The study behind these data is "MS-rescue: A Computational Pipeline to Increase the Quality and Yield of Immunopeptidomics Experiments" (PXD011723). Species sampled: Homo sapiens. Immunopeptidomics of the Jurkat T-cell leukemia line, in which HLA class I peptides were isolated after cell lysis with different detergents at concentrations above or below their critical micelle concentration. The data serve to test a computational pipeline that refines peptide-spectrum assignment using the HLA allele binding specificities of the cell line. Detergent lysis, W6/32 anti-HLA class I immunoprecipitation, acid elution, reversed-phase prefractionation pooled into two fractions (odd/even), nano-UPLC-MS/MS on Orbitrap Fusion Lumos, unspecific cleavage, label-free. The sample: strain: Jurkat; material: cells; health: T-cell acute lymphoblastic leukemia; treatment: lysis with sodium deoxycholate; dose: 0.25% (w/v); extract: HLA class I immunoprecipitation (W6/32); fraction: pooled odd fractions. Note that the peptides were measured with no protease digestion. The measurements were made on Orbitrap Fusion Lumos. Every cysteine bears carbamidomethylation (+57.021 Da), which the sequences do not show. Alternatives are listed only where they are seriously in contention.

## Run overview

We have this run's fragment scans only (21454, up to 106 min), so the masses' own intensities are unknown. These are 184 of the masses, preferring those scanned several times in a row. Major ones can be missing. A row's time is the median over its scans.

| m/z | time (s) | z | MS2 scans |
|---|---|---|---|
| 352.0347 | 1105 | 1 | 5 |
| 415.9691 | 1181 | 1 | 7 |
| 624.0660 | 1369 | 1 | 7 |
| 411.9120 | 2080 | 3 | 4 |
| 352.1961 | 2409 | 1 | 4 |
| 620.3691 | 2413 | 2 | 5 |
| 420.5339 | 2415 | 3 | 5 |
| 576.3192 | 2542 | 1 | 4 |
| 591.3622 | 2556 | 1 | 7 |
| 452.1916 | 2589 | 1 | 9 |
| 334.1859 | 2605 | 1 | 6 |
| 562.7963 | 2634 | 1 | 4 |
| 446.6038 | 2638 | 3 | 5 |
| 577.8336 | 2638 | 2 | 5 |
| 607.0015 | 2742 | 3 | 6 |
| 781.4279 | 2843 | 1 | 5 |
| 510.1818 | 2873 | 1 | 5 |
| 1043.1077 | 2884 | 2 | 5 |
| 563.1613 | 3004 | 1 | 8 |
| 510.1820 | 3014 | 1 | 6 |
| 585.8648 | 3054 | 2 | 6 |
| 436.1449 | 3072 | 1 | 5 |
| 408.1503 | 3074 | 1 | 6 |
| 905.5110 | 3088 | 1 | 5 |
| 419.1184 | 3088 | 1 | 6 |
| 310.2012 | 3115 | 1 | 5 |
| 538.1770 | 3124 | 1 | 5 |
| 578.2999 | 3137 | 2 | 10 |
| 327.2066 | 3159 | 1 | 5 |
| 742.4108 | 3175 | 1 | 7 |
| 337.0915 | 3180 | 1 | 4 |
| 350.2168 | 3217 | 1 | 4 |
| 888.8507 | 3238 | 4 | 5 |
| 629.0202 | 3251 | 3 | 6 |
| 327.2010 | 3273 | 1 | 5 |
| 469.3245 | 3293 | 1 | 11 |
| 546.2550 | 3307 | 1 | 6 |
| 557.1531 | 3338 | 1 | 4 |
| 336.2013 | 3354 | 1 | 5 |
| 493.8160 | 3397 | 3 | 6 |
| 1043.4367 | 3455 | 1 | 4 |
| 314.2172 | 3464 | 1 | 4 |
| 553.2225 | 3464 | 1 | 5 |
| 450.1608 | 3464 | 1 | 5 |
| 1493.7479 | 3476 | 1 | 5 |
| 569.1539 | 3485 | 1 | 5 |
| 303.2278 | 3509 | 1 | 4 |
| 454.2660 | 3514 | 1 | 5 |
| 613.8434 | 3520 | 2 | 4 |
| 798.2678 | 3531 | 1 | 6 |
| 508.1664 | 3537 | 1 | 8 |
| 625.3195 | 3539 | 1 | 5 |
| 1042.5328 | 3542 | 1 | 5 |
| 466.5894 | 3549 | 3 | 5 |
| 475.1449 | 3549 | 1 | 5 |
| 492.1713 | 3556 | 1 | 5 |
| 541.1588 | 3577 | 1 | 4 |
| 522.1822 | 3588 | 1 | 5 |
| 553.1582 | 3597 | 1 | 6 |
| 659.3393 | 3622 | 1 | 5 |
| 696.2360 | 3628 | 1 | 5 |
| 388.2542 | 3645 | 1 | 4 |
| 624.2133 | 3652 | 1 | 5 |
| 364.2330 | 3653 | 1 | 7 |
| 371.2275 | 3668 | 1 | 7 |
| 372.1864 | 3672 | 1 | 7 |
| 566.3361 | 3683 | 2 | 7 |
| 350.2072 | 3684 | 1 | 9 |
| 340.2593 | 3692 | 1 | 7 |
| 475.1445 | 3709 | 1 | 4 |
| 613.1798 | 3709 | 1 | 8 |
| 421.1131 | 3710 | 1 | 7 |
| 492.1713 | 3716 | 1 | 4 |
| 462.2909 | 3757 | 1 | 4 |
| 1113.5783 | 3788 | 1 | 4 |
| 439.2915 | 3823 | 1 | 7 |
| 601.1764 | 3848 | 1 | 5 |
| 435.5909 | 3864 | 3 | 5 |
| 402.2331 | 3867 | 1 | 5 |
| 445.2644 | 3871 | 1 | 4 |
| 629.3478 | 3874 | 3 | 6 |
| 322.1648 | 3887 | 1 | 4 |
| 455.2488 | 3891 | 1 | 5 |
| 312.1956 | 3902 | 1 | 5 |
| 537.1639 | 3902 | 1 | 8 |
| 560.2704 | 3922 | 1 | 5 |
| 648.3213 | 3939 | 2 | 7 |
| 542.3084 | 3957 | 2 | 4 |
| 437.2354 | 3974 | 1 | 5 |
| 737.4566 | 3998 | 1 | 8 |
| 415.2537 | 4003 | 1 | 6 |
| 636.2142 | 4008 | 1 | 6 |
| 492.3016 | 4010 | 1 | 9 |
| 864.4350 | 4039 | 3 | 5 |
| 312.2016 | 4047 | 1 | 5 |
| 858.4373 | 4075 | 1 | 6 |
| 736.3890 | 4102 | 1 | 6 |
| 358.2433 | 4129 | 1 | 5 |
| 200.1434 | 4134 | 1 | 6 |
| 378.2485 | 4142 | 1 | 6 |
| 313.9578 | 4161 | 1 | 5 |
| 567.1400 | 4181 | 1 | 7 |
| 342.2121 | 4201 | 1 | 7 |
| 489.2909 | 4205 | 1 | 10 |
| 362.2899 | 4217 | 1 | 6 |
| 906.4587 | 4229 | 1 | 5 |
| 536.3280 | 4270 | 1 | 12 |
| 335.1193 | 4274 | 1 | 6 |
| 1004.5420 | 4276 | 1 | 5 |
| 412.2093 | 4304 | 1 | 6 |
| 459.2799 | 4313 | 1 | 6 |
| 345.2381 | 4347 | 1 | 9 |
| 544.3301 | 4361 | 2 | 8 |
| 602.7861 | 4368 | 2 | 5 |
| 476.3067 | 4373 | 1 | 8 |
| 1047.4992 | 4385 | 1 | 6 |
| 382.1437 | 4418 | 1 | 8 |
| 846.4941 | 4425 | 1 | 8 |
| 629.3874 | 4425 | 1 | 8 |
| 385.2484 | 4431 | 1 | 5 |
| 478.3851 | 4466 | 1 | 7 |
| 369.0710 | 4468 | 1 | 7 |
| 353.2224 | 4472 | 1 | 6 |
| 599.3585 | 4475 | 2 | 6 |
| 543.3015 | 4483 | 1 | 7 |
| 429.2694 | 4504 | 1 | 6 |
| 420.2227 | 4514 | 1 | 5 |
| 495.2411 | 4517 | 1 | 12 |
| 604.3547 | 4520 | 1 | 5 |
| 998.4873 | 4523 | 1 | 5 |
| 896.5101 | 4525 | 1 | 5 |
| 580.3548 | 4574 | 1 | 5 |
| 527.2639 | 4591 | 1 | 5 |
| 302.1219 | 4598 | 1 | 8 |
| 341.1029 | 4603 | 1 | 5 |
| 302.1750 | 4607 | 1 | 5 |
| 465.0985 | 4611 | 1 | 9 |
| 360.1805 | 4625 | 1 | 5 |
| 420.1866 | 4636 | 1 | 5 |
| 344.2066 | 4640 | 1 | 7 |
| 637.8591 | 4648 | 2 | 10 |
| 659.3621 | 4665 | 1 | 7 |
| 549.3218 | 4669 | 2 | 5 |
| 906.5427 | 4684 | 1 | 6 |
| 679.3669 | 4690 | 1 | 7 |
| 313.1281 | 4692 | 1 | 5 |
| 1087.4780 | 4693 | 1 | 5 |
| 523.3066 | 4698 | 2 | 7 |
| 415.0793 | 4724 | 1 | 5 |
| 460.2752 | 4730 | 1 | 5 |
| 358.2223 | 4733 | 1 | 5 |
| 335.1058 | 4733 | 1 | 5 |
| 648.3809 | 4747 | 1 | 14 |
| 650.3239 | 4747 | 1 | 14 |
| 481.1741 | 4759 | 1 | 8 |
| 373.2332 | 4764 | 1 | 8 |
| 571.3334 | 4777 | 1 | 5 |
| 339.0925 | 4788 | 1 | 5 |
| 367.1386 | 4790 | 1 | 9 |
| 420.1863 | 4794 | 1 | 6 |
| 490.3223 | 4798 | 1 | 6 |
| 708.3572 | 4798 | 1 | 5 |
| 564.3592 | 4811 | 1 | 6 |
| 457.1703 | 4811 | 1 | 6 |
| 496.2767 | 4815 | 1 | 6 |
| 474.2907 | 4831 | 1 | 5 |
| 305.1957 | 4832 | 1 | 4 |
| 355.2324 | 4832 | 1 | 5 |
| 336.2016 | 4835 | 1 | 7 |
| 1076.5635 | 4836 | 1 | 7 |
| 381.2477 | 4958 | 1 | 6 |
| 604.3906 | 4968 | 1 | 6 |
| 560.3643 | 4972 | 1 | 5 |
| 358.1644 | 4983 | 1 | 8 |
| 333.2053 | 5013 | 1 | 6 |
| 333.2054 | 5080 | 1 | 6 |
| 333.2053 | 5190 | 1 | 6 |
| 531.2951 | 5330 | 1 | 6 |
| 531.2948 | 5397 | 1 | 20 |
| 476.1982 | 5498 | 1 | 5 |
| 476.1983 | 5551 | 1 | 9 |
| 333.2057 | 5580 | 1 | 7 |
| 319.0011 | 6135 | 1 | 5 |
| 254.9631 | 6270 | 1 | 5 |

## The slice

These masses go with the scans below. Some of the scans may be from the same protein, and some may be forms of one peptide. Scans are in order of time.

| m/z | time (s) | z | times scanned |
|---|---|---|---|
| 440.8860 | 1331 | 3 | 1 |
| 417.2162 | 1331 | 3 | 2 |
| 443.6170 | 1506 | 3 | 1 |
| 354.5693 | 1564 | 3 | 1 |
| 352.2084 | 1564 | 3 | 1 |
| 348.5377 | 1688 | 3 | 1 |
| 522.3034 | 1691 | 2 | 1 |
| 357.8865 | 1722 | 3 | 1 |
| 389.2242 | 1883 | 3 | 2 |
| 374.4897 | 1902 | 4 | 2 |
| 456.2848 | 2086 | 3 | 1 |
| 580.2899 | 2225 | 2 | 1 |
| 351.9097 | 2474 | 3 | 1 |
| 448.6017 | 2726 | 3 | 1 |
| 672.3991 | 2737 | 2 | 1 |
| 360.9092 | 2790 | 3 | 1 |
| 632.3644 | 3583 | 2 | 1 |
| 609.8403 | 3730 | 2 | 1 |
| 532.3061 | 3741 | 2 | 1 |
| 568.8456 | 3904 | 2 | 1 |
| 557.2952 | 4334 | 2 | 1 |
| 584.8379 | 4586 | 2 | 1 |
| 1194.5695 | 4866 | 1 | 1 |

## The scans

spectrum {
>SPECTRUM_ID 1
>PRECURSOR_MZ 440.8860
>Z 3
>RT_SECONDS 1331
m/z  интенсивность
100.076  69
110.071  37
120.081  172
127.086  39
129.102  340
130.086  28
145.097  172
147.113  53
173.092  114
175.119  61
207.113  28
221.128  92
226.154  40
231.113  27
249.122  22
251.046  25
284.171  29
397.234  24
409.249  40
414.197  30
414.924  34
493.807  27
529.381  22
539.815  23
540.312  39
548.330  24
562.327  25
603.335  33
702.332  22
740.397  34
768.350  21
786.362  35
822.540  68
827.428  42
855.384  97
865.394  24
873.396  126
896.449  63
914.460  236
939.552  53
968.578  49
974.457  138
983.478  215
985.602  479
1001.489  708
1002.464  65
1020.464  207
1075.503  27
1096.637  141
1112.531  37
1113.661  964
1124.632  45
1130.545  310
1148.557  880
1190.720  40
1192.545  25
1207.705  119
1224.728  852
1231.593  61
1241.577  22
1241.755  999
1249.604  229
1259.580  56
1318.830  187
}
Sequence: ATFSSSHRYHK
Confidence: secure, 99%
From: Protein transport protein Sec31A (SEC31A, O94979)
Fragment ions:
y1 +K: 147.113
y2 +H: 284.171
y4 +RY: 603.335
y5 +H: 740.397
y6 +S: 827.428
y7 +S: 914.460
y8 +S: 1001.489
y9 +F: 1148.557
y10 +T: 1249.604
b2 +AT: 173.092
y1-H2O: 129.102
y1-NH3: 130.086
y7-H2O: 896.449
y8-H2O: 983.478
y9-H2O: 1130.545
y10-H2O: 1231.593
a2: 145.097
H immonium: 110.071
F immonium: 120.081

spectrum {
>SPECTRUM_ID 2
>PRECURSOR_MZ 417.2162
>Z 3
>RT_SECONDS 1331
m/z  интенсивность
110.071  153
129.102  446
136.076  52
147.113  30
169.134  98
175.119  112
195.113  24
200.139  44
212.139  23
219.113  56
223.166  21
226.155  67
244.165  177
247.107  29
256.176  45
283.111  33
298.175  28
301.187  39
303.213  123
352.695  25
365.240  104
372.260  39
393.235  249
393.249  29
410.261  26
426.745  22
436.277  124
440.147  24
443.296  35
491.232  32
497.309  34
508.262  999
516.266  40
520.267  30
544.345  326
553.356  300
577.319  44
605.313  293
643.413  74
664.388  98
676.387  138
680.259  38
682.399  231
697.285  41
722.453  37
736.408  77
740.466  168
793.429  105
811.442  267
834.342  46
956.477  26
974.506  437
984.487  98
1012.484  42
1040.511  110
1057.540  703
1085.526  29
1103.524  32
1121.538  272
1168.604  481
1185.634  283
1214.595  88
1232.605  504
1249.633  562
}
Sequence: KM[Oxidation]YEEHLKR
Confidence: secure, 99%
From: Enhancer of rudimentary homolog (ERH, P84090)
Fragment ions:
y1 +R: 175.119
y2 +K: 303.213
y4 +HL: 553.356
y5 +E: 682.399
y6 +E: 811.442
y7 +Y: 974.506
y8 +M[Oxidation]: 1121.538
b5: 697.285
b6 +H: 834.342
y3-NH3++: 200.139
y5-H2O: 664.388
y6-H2O: 793.429
y8-CH4SO: 1057.540
y8-H2O: 1103.524
b2-CH4SO: 212.139
b5-NH3: 680.259
p: 1249.633
int. M[Oxidation]YE: 440.147
H immonium: 110.071
Y immonium: 136.076

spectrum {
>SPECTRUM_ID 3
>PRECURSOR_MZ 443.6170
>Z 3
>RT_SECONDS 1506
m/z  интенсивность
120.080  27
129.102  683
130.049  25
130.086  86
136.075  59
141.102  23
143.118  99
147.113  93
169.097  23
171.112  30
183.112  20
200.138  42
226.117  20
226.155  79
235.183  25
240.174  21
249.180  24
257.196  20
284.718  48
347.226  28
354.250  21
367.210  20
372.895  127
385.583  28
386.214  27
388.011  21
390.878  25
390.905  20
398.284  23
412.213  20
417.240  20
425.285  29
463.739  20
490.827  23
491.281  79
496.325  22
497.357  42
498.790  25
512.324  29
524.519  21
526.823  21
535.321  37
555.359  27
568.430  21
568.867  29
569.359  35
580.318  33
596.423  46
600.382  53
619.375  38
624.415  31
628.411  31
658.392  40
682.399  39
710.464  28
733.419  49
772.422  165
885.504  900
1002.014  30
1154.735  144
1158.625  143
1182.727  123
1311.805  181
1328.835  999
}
Sequence: RIKVVNKGSSLK
Confidence: secure, 99%
From: C2 calcium-dependent domain-containing protein 4C (C2CD4C, Q8TF44)
Fragment ions:
y1 +K: 147.113
y3 +SL: 347.226
y5 +GS: 491.281
y6 +K: 619.375
y7 +N: 733.419
y7++: 367.210
b3 +RIK: 398.284
b4 +V: 497.357
b4++: 249.180
b5 +V: 596.423
b6 +N: 710.464
b10++: 535.321
b11 +L: 1182.727
y1-H2O: 129.102
y1-NH3: 130.086
y11-H2O: 1154.735
b4-H2O++: 240.174
a5: 568.430
p: 1328.835

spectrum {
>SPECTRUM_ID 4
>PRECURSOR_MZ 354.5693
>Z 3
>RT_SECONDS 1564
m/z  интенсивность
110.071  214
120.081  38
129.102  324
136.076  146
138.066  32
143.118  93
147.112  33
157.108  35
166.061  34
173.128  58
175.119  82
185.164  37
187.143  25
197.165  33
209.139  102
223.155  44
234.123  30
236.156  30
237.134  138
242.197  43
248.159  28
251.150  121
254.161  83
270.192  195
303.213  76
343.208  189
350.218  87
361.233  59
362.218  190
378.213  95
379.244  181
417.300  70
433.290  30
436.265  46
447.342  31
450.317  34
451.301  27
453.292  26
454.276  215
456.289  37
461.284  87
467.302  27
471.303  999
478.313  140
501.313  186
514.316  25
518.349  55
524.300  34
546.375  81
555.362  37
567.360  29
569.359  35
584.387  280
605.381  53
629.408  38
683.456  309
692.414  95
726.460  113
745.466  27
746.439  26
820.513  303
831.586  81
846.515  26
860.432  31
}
Sequence: KLHVIPRAK
Confidence: secure, 99%
From: U3 small nucleolar RNA-interacting protein 2 (RRP9, O43818)
Fragment ions:
y1 +K: 147.112
y4 +PRA: 471.303
y4++: 236.156
y5 +I: 584.387
y6 +V: 683.456
y7 +H: 820.513
y8++ +L: 467.302
b3 +KLH: 379.244
b4 +V: 478.313
y1-H2O: 129.102
y4-H2O: 453.292
y4-NH3: 454.276
y5-NH3: 567.360
b3-H2O: 361.233
b3-NH3: 362.218
b4-NH3: 461.284
a4: 450.317
int. HV-CO: 209.139
int. LH-CO: 223.155
int. HV: 237.134
int. LH: 251.150
int. PR: 254.161
int. LHV: 350.218
H immonium: 110.071

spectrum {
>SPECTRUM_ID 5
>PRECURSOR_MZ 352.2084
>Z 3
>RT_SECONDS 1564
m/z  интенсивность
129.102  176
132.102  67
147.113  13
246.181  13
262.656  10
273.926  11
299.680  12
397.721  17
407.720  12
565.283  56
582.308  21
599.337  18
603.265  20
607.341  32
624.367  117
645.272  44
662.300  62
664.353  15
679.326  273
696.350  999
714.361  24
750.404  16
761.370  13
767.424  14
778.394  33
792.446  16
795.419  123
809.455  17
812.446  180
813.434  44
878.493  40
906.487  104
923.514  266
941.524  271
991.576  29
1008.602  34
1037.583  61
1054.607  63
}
Sequence: NPRRGDVKL
Confidence: secure, 98%
From: Protein angel homolog 1 (ANGEL1, Q9UNK9)
Fragment ions:
y1 +L: 132.102
b4++: 262.656
b6 +GD: 696.350
b7 +V: 795.419
b8 +K: 923.514
b6-NH3: 679.326
b7-NH3: 778.394
b8-NH3: 906.487
a7: 767.424
p: 1054.607
int. PRRGD: 582.308

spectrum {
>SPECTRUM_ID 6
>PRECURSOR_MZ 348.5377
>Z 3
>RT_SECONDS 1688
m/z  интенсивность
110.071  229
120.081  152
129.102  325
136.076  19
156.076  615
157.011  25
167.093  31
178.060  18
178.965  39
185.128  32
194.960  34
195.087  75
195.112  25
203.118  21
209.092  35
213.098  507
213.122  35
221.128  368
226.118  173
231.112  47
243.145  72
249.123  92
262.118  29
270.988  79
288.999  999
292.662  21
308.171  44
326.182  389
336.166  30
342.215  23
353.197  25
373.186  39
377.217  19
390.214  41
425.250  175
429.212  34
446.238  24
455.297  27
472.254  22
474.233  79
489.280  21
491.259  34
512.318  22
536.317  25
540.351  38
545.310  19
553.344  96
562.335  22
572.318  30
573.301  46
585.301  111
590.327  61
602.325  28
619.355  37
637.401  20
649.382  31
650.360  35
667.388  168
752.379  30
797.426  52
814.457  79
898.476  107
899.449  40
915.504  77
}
Sequence: KTFNKVLGH
Confidence: secure, 99%
From: Ganglioside-induced differentiation-associated protein 1 (GDAP1, Q8TB36)
Fragment ions:
y1 +H: 156.076
y2 +G: 213.098
y3 +L: 326.182
y4 +V: 425.250
y5 +K: 553.344
y6 +N: 667.388
y7 +F: 814.457
y8 +T: 915.504
b3 +KTF: 377.217
b4 +N: 491.259
b5 +K: 619.355
y2-H2O: 195.087
y3-H2O: 308.171
y5-NH3: 536.317
y6-NH3: 650.360
y7-NH3: 797.426
y8-NH3: 898.476
b2-NH3: 213.122
b4-NH3: 474.233
b5-NH3: 602.325
int. TF-CO: 221.128
int. TF-H2O: 231.112
int. NK: 243.145
int. TF: 249.123
int. FN: 262.118
int. NKV: 342.215
int. FNK: 390.214
int. NKVL: 455.297
int. FNKV: 489.280
H immonium: 110.071
F immonium: 120.081

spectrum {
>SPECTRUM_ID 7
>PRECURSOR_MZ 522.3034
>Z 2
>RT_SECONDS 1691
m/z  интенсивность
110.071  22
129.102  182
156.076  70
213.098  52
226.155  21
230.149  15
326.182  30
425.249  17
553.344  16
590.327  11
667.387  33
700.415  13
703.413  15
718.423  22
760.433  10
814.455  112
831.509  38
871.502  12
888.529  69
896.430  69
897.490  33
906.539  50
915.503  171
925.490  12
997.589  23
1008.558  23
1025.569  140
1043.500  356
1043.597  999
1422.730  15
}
Same neutral mass as scan 6, at another charge and at about the same time. Shared peaks include that scan's y1, y2, y3, y4, y5, y6, y7 and y8.
Sequence: KTFNKVLGH
Confidence: secure, 99%
From: Ganglioside-induced differentiation-associated protein 1 (GDAP1, Q8TB36)
Fragment ions:
y1 +H: 156.076
y2 +G: 213.098
y3 +L: 326.182
y4 +V: 425.249
y5 +K: 553.344
y6 +N: 667.387
y7 +F: 814.455
y8 +T: 915.503
b2 +KT: 230.149
b6: 718.423
b7 +L: 831.509
b8 +G: 888.529
y8-H2O: 897.490
b6-H2O: 700.415
b8-NH3: 871.502
p: 1043.597
H immonium: 110.071

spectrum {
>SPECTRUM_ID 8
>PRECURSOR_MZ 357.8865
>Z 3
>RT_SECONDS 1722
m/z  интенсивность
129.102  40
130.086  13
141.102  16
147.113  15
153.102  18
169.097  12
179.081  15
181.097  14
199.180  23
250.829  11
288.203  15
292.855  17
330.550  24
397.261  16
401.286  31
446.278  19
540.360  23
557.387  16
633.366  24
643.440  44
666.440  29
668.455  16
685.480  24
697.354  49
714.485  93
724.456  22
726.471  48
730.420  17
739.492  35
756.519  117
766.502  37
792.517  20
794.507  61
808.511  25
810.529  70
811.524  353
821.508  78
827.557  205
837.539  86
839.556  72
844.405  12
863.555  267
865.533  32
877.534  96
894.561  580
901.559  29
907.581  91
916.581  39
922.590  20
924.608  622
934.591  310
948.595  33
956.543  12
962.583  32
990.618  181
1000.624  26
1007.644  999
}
Sequence: M[Oxidation]PAAKRLRL
Confidence: secure, 99%
From: General transcription factor IIF subunit 1 (GTF2F1, P35269)
Fragment ions:
y2 +RL: 288.203
y3 +L: 401.286
y4 +R: 557.387
y5 +K: 685.480
y6 +A: 756.519
y7 +A: 827.557
y8 +P: 924.608
y4-NH3: 540.360
y5-NH3: 668.455
y6-NH3: 739.492
y7-NH3: 810.529
y8-NH3: 907.581
b2-CH4SO: 181.097

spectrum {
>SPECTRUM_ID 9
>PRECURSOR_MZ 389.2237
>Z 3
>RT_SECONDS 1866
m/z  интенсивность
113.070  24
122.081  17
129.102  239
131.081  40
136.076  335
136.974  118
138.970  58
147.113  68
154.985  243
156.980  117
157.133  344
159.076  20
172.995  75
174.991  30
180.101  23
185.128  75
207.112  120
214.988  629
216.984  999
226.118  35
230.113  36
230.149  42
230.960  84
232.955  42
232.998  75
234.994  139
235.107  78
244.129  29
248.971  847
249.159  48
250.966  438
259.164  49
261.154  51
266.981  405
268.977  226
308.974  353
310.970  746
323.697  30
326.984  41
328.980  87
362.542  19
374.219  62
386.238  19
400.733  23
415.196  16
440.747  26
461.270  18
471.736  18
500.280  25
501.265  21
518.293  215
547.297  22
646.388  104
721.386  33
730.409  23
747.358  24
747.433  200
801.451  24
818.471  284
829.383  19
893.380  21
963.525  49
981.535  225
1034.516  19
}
Sequence: ALYATKGSLNK
Confidence: secure, 99%
From: Tetratricopeptide repeat protein 14 (TTC14, Q96N46)
Fragment ions:
y1 +K: 147.113
y2 +N: 261.154
y2++: 131.081
y4 +SL: 461.270
y5 +G: 518.293
y6 +K: 646.388
y6++: 323.697
y7 +T: 747.433
y7++: 374.219
y8 +A: 818.471
y9 +Y: 981.535
b2 +AL: 185.128
y1-H2O: 129.102
y2-NH3: 244.129
y5-H2O: 500.280
y5-NH3: 501.265
y7-NH3: 730.409
y8-NH3: 801.451
y8-H2O++: 400.733
y9-H2O: 963.525
a2: 157.133
int. KGSL: 386.238
Y immonium: 136.076

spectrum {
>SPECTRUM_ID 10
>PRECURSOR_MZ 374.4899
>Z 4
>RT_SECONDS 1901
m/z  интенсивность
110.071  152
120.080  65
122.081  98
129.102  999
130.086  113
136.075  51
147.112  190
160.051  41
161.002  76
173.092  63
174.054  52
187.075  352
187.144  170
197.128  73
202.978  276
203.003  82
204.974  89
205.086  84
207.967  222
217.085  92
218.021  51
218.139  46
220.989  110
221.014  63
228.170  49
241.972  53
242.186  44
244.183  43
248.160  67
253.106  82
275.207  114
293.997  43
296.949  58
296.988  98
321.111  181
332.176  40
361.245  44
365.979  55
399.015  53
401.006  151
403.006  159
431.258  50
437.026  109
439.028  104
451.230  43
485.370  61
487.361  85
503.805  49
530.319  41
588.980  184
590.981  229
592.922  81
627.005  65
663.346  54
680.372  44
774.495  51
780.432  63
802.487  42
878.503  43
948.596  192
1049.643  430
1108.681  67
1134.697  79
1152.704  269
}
Sequence: KTIHAELSKLVKK
Confidence: probable, 90%
From: Peptidyl-prolyl cis-trans isomerase FKBP8 (FKBP8, Q14318)
Fragment ions:
y1 +K: 147.112
y2 +K: 275.207
y4 +LV: 487.361
y4++: 244.183
y10: 1152.704
b6: 680.372
y1-H2O: 129.102
y1-NH3: 130.086
y10-H2O: 1134.697
b6-NH3: 663.346
b6-NH3++: 332.176
H immonium: 110.071

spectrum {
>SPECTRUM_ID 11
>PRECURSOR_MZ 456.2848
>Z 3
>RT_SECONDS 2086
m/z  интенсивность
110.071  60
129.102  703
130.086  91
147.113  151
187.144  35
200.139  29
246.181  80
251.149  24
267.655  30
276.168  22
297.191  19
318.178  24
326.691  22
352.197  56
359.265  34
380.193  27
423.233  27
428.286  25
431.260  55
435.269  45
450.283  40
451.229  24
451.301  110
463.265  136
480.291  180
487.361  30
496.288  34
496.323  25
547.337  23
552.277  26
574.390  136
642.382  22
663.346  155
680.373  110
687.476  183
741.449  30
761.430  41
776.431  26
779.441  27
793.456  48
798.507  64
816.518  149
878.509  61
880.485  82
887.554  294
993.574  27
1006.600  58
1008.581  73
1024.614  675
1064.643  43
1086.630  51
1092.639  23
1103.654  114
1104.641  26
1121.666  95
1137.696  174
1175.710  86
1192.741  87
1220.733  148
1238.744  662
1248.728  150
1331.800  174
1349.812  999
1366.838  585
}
Compared with scan 10, the neutral mass is about 128.10 Da lighter. Recurring here: that scan's b6 and y1. Shifted by that mass: that scan's y4 to 359.265 (y3 here), y10 to 1024.614 (y9 here).
Sequence: KTIHAELSKLVK
Confidence: secure, 99%
From: Peptidyl-prolyl cis-trans isomerase FKBP8 (FKBP8, Q14318)
Fragment ions:
y1 +K: 147.113
y2 +V: 246.181
y3 +L: 359.265
y4 +K: 487.361
y5 +S: 574.390
y6 +L: 687.476
y7 +E: 816.518
y8 +A: 887.554
y9 +H: 1024.614
y10 +I: 1137.696
y11 +T: 1238.744
b4: 480.291
b5++ +A: 276.168
b6 +E: 680.373
b7 +L: 793.456
b8 +S: 880.485
b9 +K: 1008.581
b10 +L: 1121.666
b11 +V: 1220.733
y1-H2O: 129.102
y1-NH3: 130.086
y7-H2O: 798.507
y9-H2O: 1006.600
b4-NH3: 463.265
b5-NH3++: 267.655
b6-NH3: 663.346
b7-NH3: 776.431
b10-H2O: 1103.654
b10-NH3: 1104.641
a11: 1192.741
p-H2O+++: 450.283
p: 1366.838
int. IH: 251.149
int. TIH: 352.197
int. TIHA: 423.233
int. SKLV: 428.286
int. IHAE: 451.229
H immonium: 110.071

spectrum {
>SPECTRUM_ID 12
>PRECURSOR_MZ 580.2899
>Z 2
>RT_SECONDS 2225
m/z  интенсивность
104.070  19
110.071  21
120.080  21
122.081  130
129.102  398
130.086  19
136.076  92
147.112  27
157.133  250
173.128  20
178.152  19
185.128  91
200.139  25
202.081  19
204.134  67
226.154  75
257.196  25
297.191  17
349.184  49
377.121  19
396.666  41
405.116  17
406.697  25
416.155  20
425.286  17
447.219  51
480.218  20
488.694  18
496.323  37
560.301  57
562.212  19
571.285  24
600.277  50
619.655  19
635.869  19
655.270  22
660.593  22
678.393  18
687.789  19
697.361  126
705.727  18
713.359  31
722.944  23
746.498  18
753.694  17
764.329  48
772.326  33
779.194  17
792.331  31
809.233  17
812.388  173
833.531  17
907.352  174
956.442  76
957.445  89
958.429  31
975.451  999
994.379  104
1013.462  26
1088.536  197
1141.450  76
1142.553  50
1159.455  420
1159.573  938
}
Sequence: AIYDHINEGK
Confidence: secure, 99%
From: Cytochrome b-c1 complex subunit 9 (UQCR10, Q9UDW1)
Fragment ions:
y1 +K: 147.112
y2 +G: 204.134
y4 +NE: 447.219
y5 +I: 560.301
y6 +H: 697.361
y6++: 349.184
y7 +D: 812.388
y7++: 406.697
y8 +Y: 975.451
y9 +I: 1088.536
b2 +AI: 185.128
b5 +YDH: 600.277
b6 +I: 713.359
b8 +NE: 956.442
b9 +G: 1013.462
y1-H2O: 129.102
y1-NH3: 130.086
y8-H2O: 957.445
y8-NH3: 958.429
a2: 157.133
p-H2O++: 571.285
p: 1159.573
int. YDH: 416.155
int. DHIN: 480.218
H immonium: 110.071
Y immonium: 136.076

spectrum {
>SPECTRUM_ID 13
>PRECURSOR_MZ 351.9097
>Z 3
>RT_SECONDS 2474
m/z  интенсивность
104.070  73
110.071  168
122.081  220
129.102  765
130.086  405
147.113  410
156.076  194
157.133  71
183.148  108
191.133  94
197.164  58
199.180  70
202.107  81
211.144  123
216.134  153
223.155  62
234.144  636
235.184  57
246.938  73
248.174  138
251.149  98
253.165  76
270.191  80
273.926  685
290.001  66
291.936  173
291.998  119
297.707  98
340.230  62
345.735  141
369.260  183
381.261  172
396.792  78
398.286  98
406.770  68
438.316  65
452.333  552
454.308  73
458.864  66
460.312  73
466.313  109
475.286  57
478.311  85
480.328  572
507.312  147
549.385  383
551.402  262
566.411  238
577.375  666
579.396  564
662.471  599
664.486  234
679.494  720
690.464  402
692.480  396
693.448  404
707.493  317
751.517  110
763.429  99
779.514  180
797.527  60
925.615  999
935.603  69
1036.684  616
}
Sequence: KLRVPILSK
Confidence: secure, 99%
From: Lymphocyte cytosolic protein 2 (LCP2, Q13094)
Fragment ions:
y1 +K: 147.113
y2 +S: 234.144
y4 +IL: 460.312
y7++ +RVP: 406.770
y8 +L: 925.615
b3 +KLR: 398.286
b5++ +VP: 297.707
b6 +I: 707.493
b8++ +LS: 454.308
y1-H2O: 129.102
y1-NH3: 130.086
y2-H2O: 216.134
b3-NH3: 381.261
b3-NH3++: 191.133
b4-NH3: 480.328
b5-NH3: 577.375
b6-NH3: 690.464
b6-NH3++: 345.735
a6: 679.494
int. LRV: 369.260
int. LRVP: 466.313

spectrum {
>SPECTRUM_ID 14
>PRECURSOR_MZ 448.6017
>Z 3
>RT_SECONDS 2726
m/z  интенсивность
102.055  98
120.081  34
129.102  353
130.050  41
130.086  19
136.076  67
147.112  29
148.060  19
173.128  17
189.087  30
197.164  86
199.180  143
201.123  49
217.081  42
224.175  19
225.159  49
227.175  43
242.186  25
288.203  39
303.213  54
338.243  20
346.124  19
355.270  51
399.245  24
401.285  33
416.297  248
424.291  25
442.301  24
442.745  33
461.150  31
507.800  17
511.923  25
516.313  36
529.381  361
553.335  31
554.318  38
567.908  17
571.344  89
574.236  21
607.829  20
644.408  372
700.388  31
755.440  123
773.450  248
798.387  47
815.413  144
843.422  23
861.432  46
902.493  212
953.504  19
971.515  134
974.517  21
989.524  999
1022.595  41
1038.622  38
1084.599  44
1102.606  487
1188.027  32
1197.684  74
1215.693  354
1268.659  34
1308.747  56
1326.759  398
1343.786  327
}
Sequence: KLISEEDLLRK
Confidence: secure, 99%
From: Myc proto-oncogene protein (MYC, P01106)
Fragment ions:
y1 +K: 147.112
y2 +R: 303.213
y3 +L: 416.297
y4 +L: 529.381
y5 +D: 644.408
y6 +E: 773.450
y7 +E: 902.493
y8 +S: 989.524
y9 +I: 1102.606
y10 +L: 1215.693
b2 +KL: 242.186
b3 +I: 355.270
b4 +S: 442.301
b5 +E: 571.344
b6 +E: 700.388
b7 +D: 815.413
b10 +LLR: 1197.684
y1-H2O: 129.102
y1-NH3: 130.086
y6-H2O: 755.440
y7-H2O++: 442.745
y8-H2O: 971.515
y9-H2O: 1084.599
b2-H2O: 224.175
b2-NH3: 225.159
b3-NH3: 338.243
b4-H2O: 424.291
b5-H2O: 553.335
b5-NH3: 554.318
b7-NH3: 798.387
p: 1343.786
int. IS-CO: 173.128
int. SE-CO: 189.087
int. LI-CO: 199.180
int. IS: 201.123
int. SE: 217.081
int. LI: 227.175
int. SEE: 346.124
int. SEED: 461.150
E immonium: 102.055

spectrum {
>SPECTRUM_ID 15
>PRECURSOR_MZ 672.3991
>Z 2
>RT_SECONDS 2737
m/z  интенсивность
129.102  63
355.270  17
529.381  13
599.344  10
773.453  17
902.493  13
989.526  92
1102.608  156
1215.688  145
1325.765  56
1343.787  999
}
The same neutral mass as scan 14, at another charge and at about the same time. Shared peaks include that scan's b3, y4, y6, y7, y8, y9 and y10.
Sequence: KLISEEDLLRK
Confidence: secure, 99%
From: Myc proto-oncogene protein (MYC, P01106)
Fragment ions:
y4: 529.381
y6 +ED: 773.453
y7 +E: 902.493
y8 +S: 989.526
y9 +I: 1102.608
y10 +L: 1215.688
b3 +KLI: 355.270
b10++: 599.344
y1-H2O: 129.102
p: 1343.787

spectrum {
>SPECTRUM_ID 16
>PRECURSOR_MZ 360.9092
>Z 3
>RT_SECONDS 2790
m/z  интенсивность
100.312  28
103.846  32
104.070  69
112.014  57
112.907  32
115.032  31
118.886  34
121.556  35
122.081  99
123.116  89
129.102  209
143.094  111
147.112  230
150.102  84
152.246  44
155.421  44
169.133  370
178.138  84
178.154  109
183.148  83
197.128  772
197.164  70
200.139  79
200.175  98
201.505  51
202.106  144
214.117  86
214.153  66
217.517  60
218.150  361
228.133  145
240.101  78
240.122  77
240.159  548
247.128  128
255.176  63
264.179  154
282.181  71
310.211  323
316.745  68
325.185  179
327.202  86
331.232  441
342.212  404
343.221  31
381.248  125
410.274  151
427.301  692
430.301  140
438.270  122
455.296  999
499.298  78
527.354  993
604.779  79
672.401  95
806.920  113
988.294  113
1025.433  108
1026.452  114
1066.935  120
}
Sequence: KVNIVPVIAK
Confidence: secure, 99%
From: Septin-2 (SEPTIN2, Q15019)
Fragment ions:
y1 +K: 147.112
y2 +A: 218.150
y3 +I: 331.232
y4 +V: 430.301
y5 +P: 527.354
y5++: 264.179
b3 +KVN: 342.212
b4 +I: 455.296
y1-H2O: 129.102
y2-H2O: 200.139
b3-NH3: 325.185
b4-NH3: 438.270
a2: 200.175
a4: 427.301
int. IVP: 310.211
int. VNI: 327.202
int. PVIA: 381.248

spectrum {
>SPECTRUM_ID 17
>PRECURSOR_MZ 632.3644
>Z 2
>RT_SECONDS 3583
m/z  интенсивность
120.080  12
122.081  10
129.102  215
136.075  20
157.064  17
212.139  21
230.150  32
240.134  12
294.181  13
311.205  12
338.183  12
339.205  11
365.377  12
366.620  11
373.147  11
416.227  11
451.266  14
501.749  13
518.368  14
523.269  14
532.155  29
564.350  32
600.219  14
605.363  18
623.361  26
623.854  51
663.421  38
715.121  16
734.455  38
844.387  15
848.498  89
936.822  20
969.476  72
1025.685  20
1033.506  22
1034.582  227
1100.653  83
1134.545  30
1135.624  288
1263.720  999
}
Sequence: KTWNAVLLRY
Confidence: secure, 99%
From: UDP-glucose 4-epimerase (GALE, Q14376)
Fragment ions:
y2 +RY: 338.183
y3 +L: 451.266
y4 +L: 564.350
y5 +V: 663.421
y6 +A: 734.455
y7 +N: 848.498
y8 +W: 1034.582
y9 +T: 1135.624
b2 +KT: 230.150
b3 +W: 416.227
b2-H2O: 212.139
p-H2O++: 623.361
p-NH3++: 623.854
p: 1263.720
Y immonium: 136.075

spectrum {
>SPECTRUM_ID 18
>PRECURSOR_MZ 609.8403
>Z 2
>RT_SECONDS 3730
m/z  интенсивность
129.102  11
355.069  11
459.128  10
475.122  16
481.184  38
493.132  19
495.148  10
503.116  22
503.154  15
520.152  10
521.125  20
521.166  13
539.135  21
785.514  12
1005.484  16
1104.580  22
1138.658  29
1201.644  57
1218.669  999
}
Sequence: unidentified

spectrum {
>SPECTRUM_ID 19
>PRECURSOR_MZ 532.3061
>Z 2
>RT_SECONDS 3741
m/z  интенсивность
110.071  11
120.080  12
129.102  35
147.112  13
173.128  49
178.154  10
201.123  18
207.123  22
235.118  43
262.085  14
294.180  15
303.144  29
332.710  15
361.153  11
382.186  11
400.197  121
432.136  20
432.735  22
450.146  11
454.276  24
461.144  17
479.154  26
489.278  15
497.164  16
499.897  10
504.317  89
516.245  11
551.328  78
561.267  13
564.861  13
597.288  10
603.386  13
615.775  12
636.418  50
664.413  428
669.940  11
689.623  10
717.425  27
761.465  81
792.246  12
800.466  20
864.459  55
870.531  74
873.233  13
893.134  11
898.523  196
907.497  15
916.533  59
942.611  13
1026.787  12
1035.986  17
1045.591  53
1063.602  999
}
Sequence: RPSLPLPHF
Confidence: secure, 99%
From: WD repeat-containing protein 18 (WDR18, Q9BV38)
Fragment ions:
y2 +HF: 303.144
y3 +P: 400.197
y8: 907.497
b4: 454.276
b5 +P: 551.328
b6 +L: 664.413
b6++: 332.710
b7 +P: 761.465
b8 +H: 898.523
y3-H2O: 382.186
a6: 636.418
a8: 870.531
p: 1063.602
H immonium: 110.071
F immonium: 120.080

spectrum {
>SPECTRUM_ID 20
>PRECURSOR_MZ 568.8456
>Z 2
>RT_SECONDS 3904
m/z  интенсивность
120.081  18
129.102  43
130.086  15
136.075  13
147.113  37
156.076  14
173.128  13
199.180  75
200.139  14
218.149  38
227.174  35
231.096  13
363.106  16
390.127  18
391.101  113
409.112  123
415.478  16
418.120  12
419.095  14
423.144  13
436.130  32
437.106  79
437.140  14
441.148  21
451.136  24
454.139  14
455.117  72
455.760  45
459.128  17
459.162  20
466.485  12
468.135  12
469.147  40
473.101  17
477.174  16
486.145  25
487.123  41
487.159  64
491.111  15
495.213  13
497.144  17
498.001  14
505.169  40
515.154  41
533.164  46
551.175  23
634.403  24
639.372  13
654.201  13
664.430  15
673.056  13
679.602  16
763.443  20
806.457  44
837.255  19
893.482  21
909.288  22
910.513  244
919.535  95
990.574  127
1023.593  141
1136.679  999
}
Sequence: LLFERFIAK
Confidence: secure, 99%
From: Ceramide synthase 5 (CERS5, Q8N5B7)
Fragment ions:
y1 +K: 147.113
y2 +A: 218.149
y5 +RFI: 634.403
y6 +E: 763.443
y7 +F: 910.513
y7++: 455.760
y8 +L: 1023.593
b2 +LL: 227.174
b6: 806.457
b7 +I: 919.535
b8 +A: 990.574
y1-H2O: 129.102
y1-NH3: 130.086
y2-H2O: 200.139
y7-NH3: 893.482
a2: 199.180
p: 1136.679
F immonium: 120.081

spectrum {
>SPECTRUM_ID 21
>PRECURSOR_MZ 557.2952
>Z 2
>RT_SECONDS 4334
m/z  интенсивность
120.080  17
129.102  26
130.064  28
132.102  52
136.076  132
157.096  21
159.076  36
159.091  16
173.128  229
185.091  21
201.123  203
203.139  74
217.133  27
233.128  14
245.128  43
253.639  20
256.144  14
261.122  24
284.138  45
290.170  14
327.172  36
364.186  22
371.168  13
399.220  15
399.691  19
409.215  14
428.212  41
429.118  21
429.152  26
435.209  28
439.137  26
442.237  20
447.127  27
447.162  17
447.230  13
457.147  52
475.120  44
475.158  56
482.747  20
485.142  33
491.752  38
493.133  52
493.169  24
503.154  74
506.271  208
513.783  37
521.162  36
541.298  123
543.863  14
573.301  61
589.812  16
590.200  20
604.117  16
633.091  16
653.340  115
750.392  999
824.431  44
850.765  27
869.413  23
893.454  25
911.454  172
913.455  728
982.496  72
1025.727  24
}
Sequence: SPDKIPWSAL
Confidence: probable, 90%
Other candidates: LSYELAFSAL - outside chance, 5%
Fragment ions (top candidate):
y1 +L: 132.102
y2 +A: 203.139
y3 +S: 290.170
y5 +PW: 573.301
y9++: 513.783
b2 +SP: 185.091
b4 +DK: 428.212
b5 +I: 541.298
b7 +PW: 824.431
b8 +S: 911.454
b9 +A: 982.496
b9++: 491.752
b8-H2O: 893.454
b8-H2O++: 447.230
b9-H2O++: 482.747
a2: 157.096
W immonium: 159.091

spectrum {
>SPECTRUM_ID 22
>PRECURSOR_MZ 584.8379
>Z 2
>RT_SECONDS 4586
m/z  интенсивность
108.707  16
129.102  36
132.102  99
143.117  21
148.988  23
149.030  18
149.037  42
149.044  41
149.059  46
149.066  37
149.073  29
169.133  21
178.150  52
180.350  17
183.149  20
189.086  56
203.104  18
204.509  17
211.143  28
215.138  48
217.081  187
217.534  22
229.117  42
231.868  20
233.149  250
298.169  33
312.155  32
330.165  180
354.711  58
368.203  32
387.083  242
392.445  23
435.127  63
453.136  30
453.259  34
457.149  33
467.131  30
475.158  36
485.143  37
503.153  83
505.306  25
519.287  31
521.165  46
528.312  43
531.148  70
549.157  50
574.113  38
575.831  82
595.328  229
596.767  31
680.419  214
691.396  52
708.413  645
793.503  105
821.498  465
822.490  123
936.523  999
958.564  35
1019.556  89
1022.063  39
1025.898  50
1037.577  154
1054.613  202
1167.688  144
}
Sequence: NPRLNILDTL
Confidence: secure, 99%
From: 26S proteasome non-ATPase regulatory subunit 2 (PSMD2, Q13200)
Fragment ions:
y1 +L: 132.102
y2 +T: 233.149
y9: 1054.613
b3 +NPR: 368.203
b5 +LN: 595.328
b5++: 298.169
b6 +I: 708.413
b6++: 354.711
b7 +L: 821.498
b8 +D: 936.523
b9 +T: 1037.577
b9++: 519.287
y2-H2O: 215.138
y3-H2O: 330.165
b9-H2O: 1019.556
a6: 680.419
a7: 793.503
p-H2O++: 575.831
int. DT-CO: 189.086
int. DT: 217.081
int. LD: 229.117

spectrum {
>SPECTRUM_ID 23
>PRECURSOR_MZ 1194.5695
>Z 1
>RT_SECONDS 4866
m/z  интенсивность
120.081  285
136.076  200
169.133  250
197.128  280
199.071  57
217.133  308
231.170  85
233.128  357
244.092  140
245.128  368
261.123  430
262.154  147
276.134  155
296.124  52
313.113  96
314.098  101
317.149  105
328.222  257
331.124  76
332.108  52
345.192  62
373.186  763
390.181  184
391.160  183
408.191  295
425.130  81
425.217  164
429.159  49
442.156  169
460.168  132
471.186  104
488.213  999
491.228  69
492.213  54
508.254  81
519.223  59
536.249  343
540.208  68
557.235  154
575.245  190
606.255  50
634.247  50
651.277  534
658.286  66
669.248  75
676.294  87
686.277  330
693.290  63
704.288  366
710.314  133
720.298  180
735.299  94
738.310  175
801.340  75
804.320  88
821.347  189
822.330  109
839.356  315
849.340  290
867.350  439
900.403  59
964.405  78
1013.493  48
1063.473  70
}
Sequence: YPFQDSEPVL
Confidence: secure, 99%
From: Tribbles homolog 3 (TRIB3, Q96RU7)
Fragment ions:
y2 +VL: 231.170
y3 +P: 328.222
b2 +YP: 261.123
b3 +F: 408.191
b4 +Q: 536.249
b5 +D: 651.277
b6 +S: 738.310
b7 +E: 867.350
b8 +P: 964.405
b9 +V: 1063.473
y9-H2O: 1013.493
b5-NH3: 634.247
b6-H2O: 720.298
b7-H2O: 849.340
a2: 233.128
a4: 508.254
a6: 710.314
a7: 839.356
int. QDS-H2O: 313.113
int. DSE-H2O: 314.098
int. QDS: 331.124
int. DSE: 332.108
int. PFQ: 373.186
int. FQD: 391.160
int. DSEP: 429.159
int. QDSE: 460.168
int. PFQD: 488.213
int. PFQDS: 575.245
int. PFQDSE: 704.288
F immonium: 120.081
Y immonium: 136.076

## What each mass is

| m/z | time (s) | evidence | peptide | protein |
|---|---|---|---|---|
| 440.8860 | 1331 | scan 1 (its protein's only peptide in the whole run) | ATFSSSHRYHK | SEC31A (rests on one peptide) |
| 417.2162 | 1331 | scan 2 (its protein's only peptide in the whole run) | KM[Oxidation]YEEHLKR | ERH (rests on one peptide) |
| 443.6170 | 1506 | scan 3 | RIKVVNKGSSLK | C2CD4C |
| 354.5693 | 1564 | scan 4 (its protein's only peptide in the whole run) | KLHVIPRAK | RRP9 (rests on one peptide) |
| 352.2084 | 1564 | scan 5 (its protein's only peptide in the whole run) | NPRRGDVKL | ANGEL1 (rests on one peptide) |
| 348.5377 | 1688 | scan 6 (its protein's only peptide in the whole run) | KTFNKVLGH | GDAP1 (rests on one peptide) |
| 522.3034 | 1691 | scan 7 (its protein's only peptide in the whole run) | KTFNKVLGH | GDAP1 (rests on one peptide) |
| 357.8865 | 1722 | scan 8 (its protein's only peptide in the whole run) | M[Oxidation]PAAKRLRL | GTF2F1 (rests on one peptide) |
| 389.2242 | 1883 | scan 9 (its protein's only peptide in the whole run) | ALYATKGSLNK | TTC14 (rests on one peptide) |
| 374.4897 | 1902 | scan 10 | KTIHAELSKLVKK | FKBP8 |
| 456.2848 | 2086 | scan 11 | KTIHAELSKLVK | FKBP8 |
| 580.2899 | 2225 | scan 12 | AIYDHINEGK | UQCR10 |
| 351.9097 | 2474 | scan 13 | KLRVPILSK | LCP2 |
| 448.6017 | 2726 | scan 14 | KLISEEDLLRK | MYC |
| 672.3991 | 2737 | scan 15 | KLISEEDLLRK | MYC |
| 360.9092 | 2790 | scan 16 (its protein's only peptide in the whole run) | KVNIVPVIAK | SEPTIN2 (rests on one peptide) |
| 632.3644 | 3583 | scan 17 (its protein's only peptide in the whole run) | KTWNAVLLRY | GALE (rests on one peptide) |
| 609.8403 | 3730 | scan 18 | unassigned | - |
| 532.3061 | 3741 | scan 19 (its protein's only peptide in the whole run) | RPSLPLPHF | WDR18 (rests on one peptide) |
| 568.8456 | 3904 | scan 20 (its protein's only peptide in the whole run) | LLFERFIAK | CERS5 (rests on one peptide) |
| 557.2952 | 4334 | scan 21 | SPDKIPWSAL | - |
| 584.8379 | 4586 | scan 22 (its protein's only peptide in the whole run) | NPRLNILDTL | PSMD2 (rests on one peptide) |
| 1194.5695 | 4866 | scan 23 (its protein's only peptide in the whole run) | YPFQDSEPVL | TRIB3 (rests on one peptide) |

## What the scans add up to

- Scans 10 and 11: 2 peptides of Peptidyl-prolyl cis-trans isomerase FKBP8 (FKBP8, Q14318). These scans cover residues 340-352 of its 412 residues.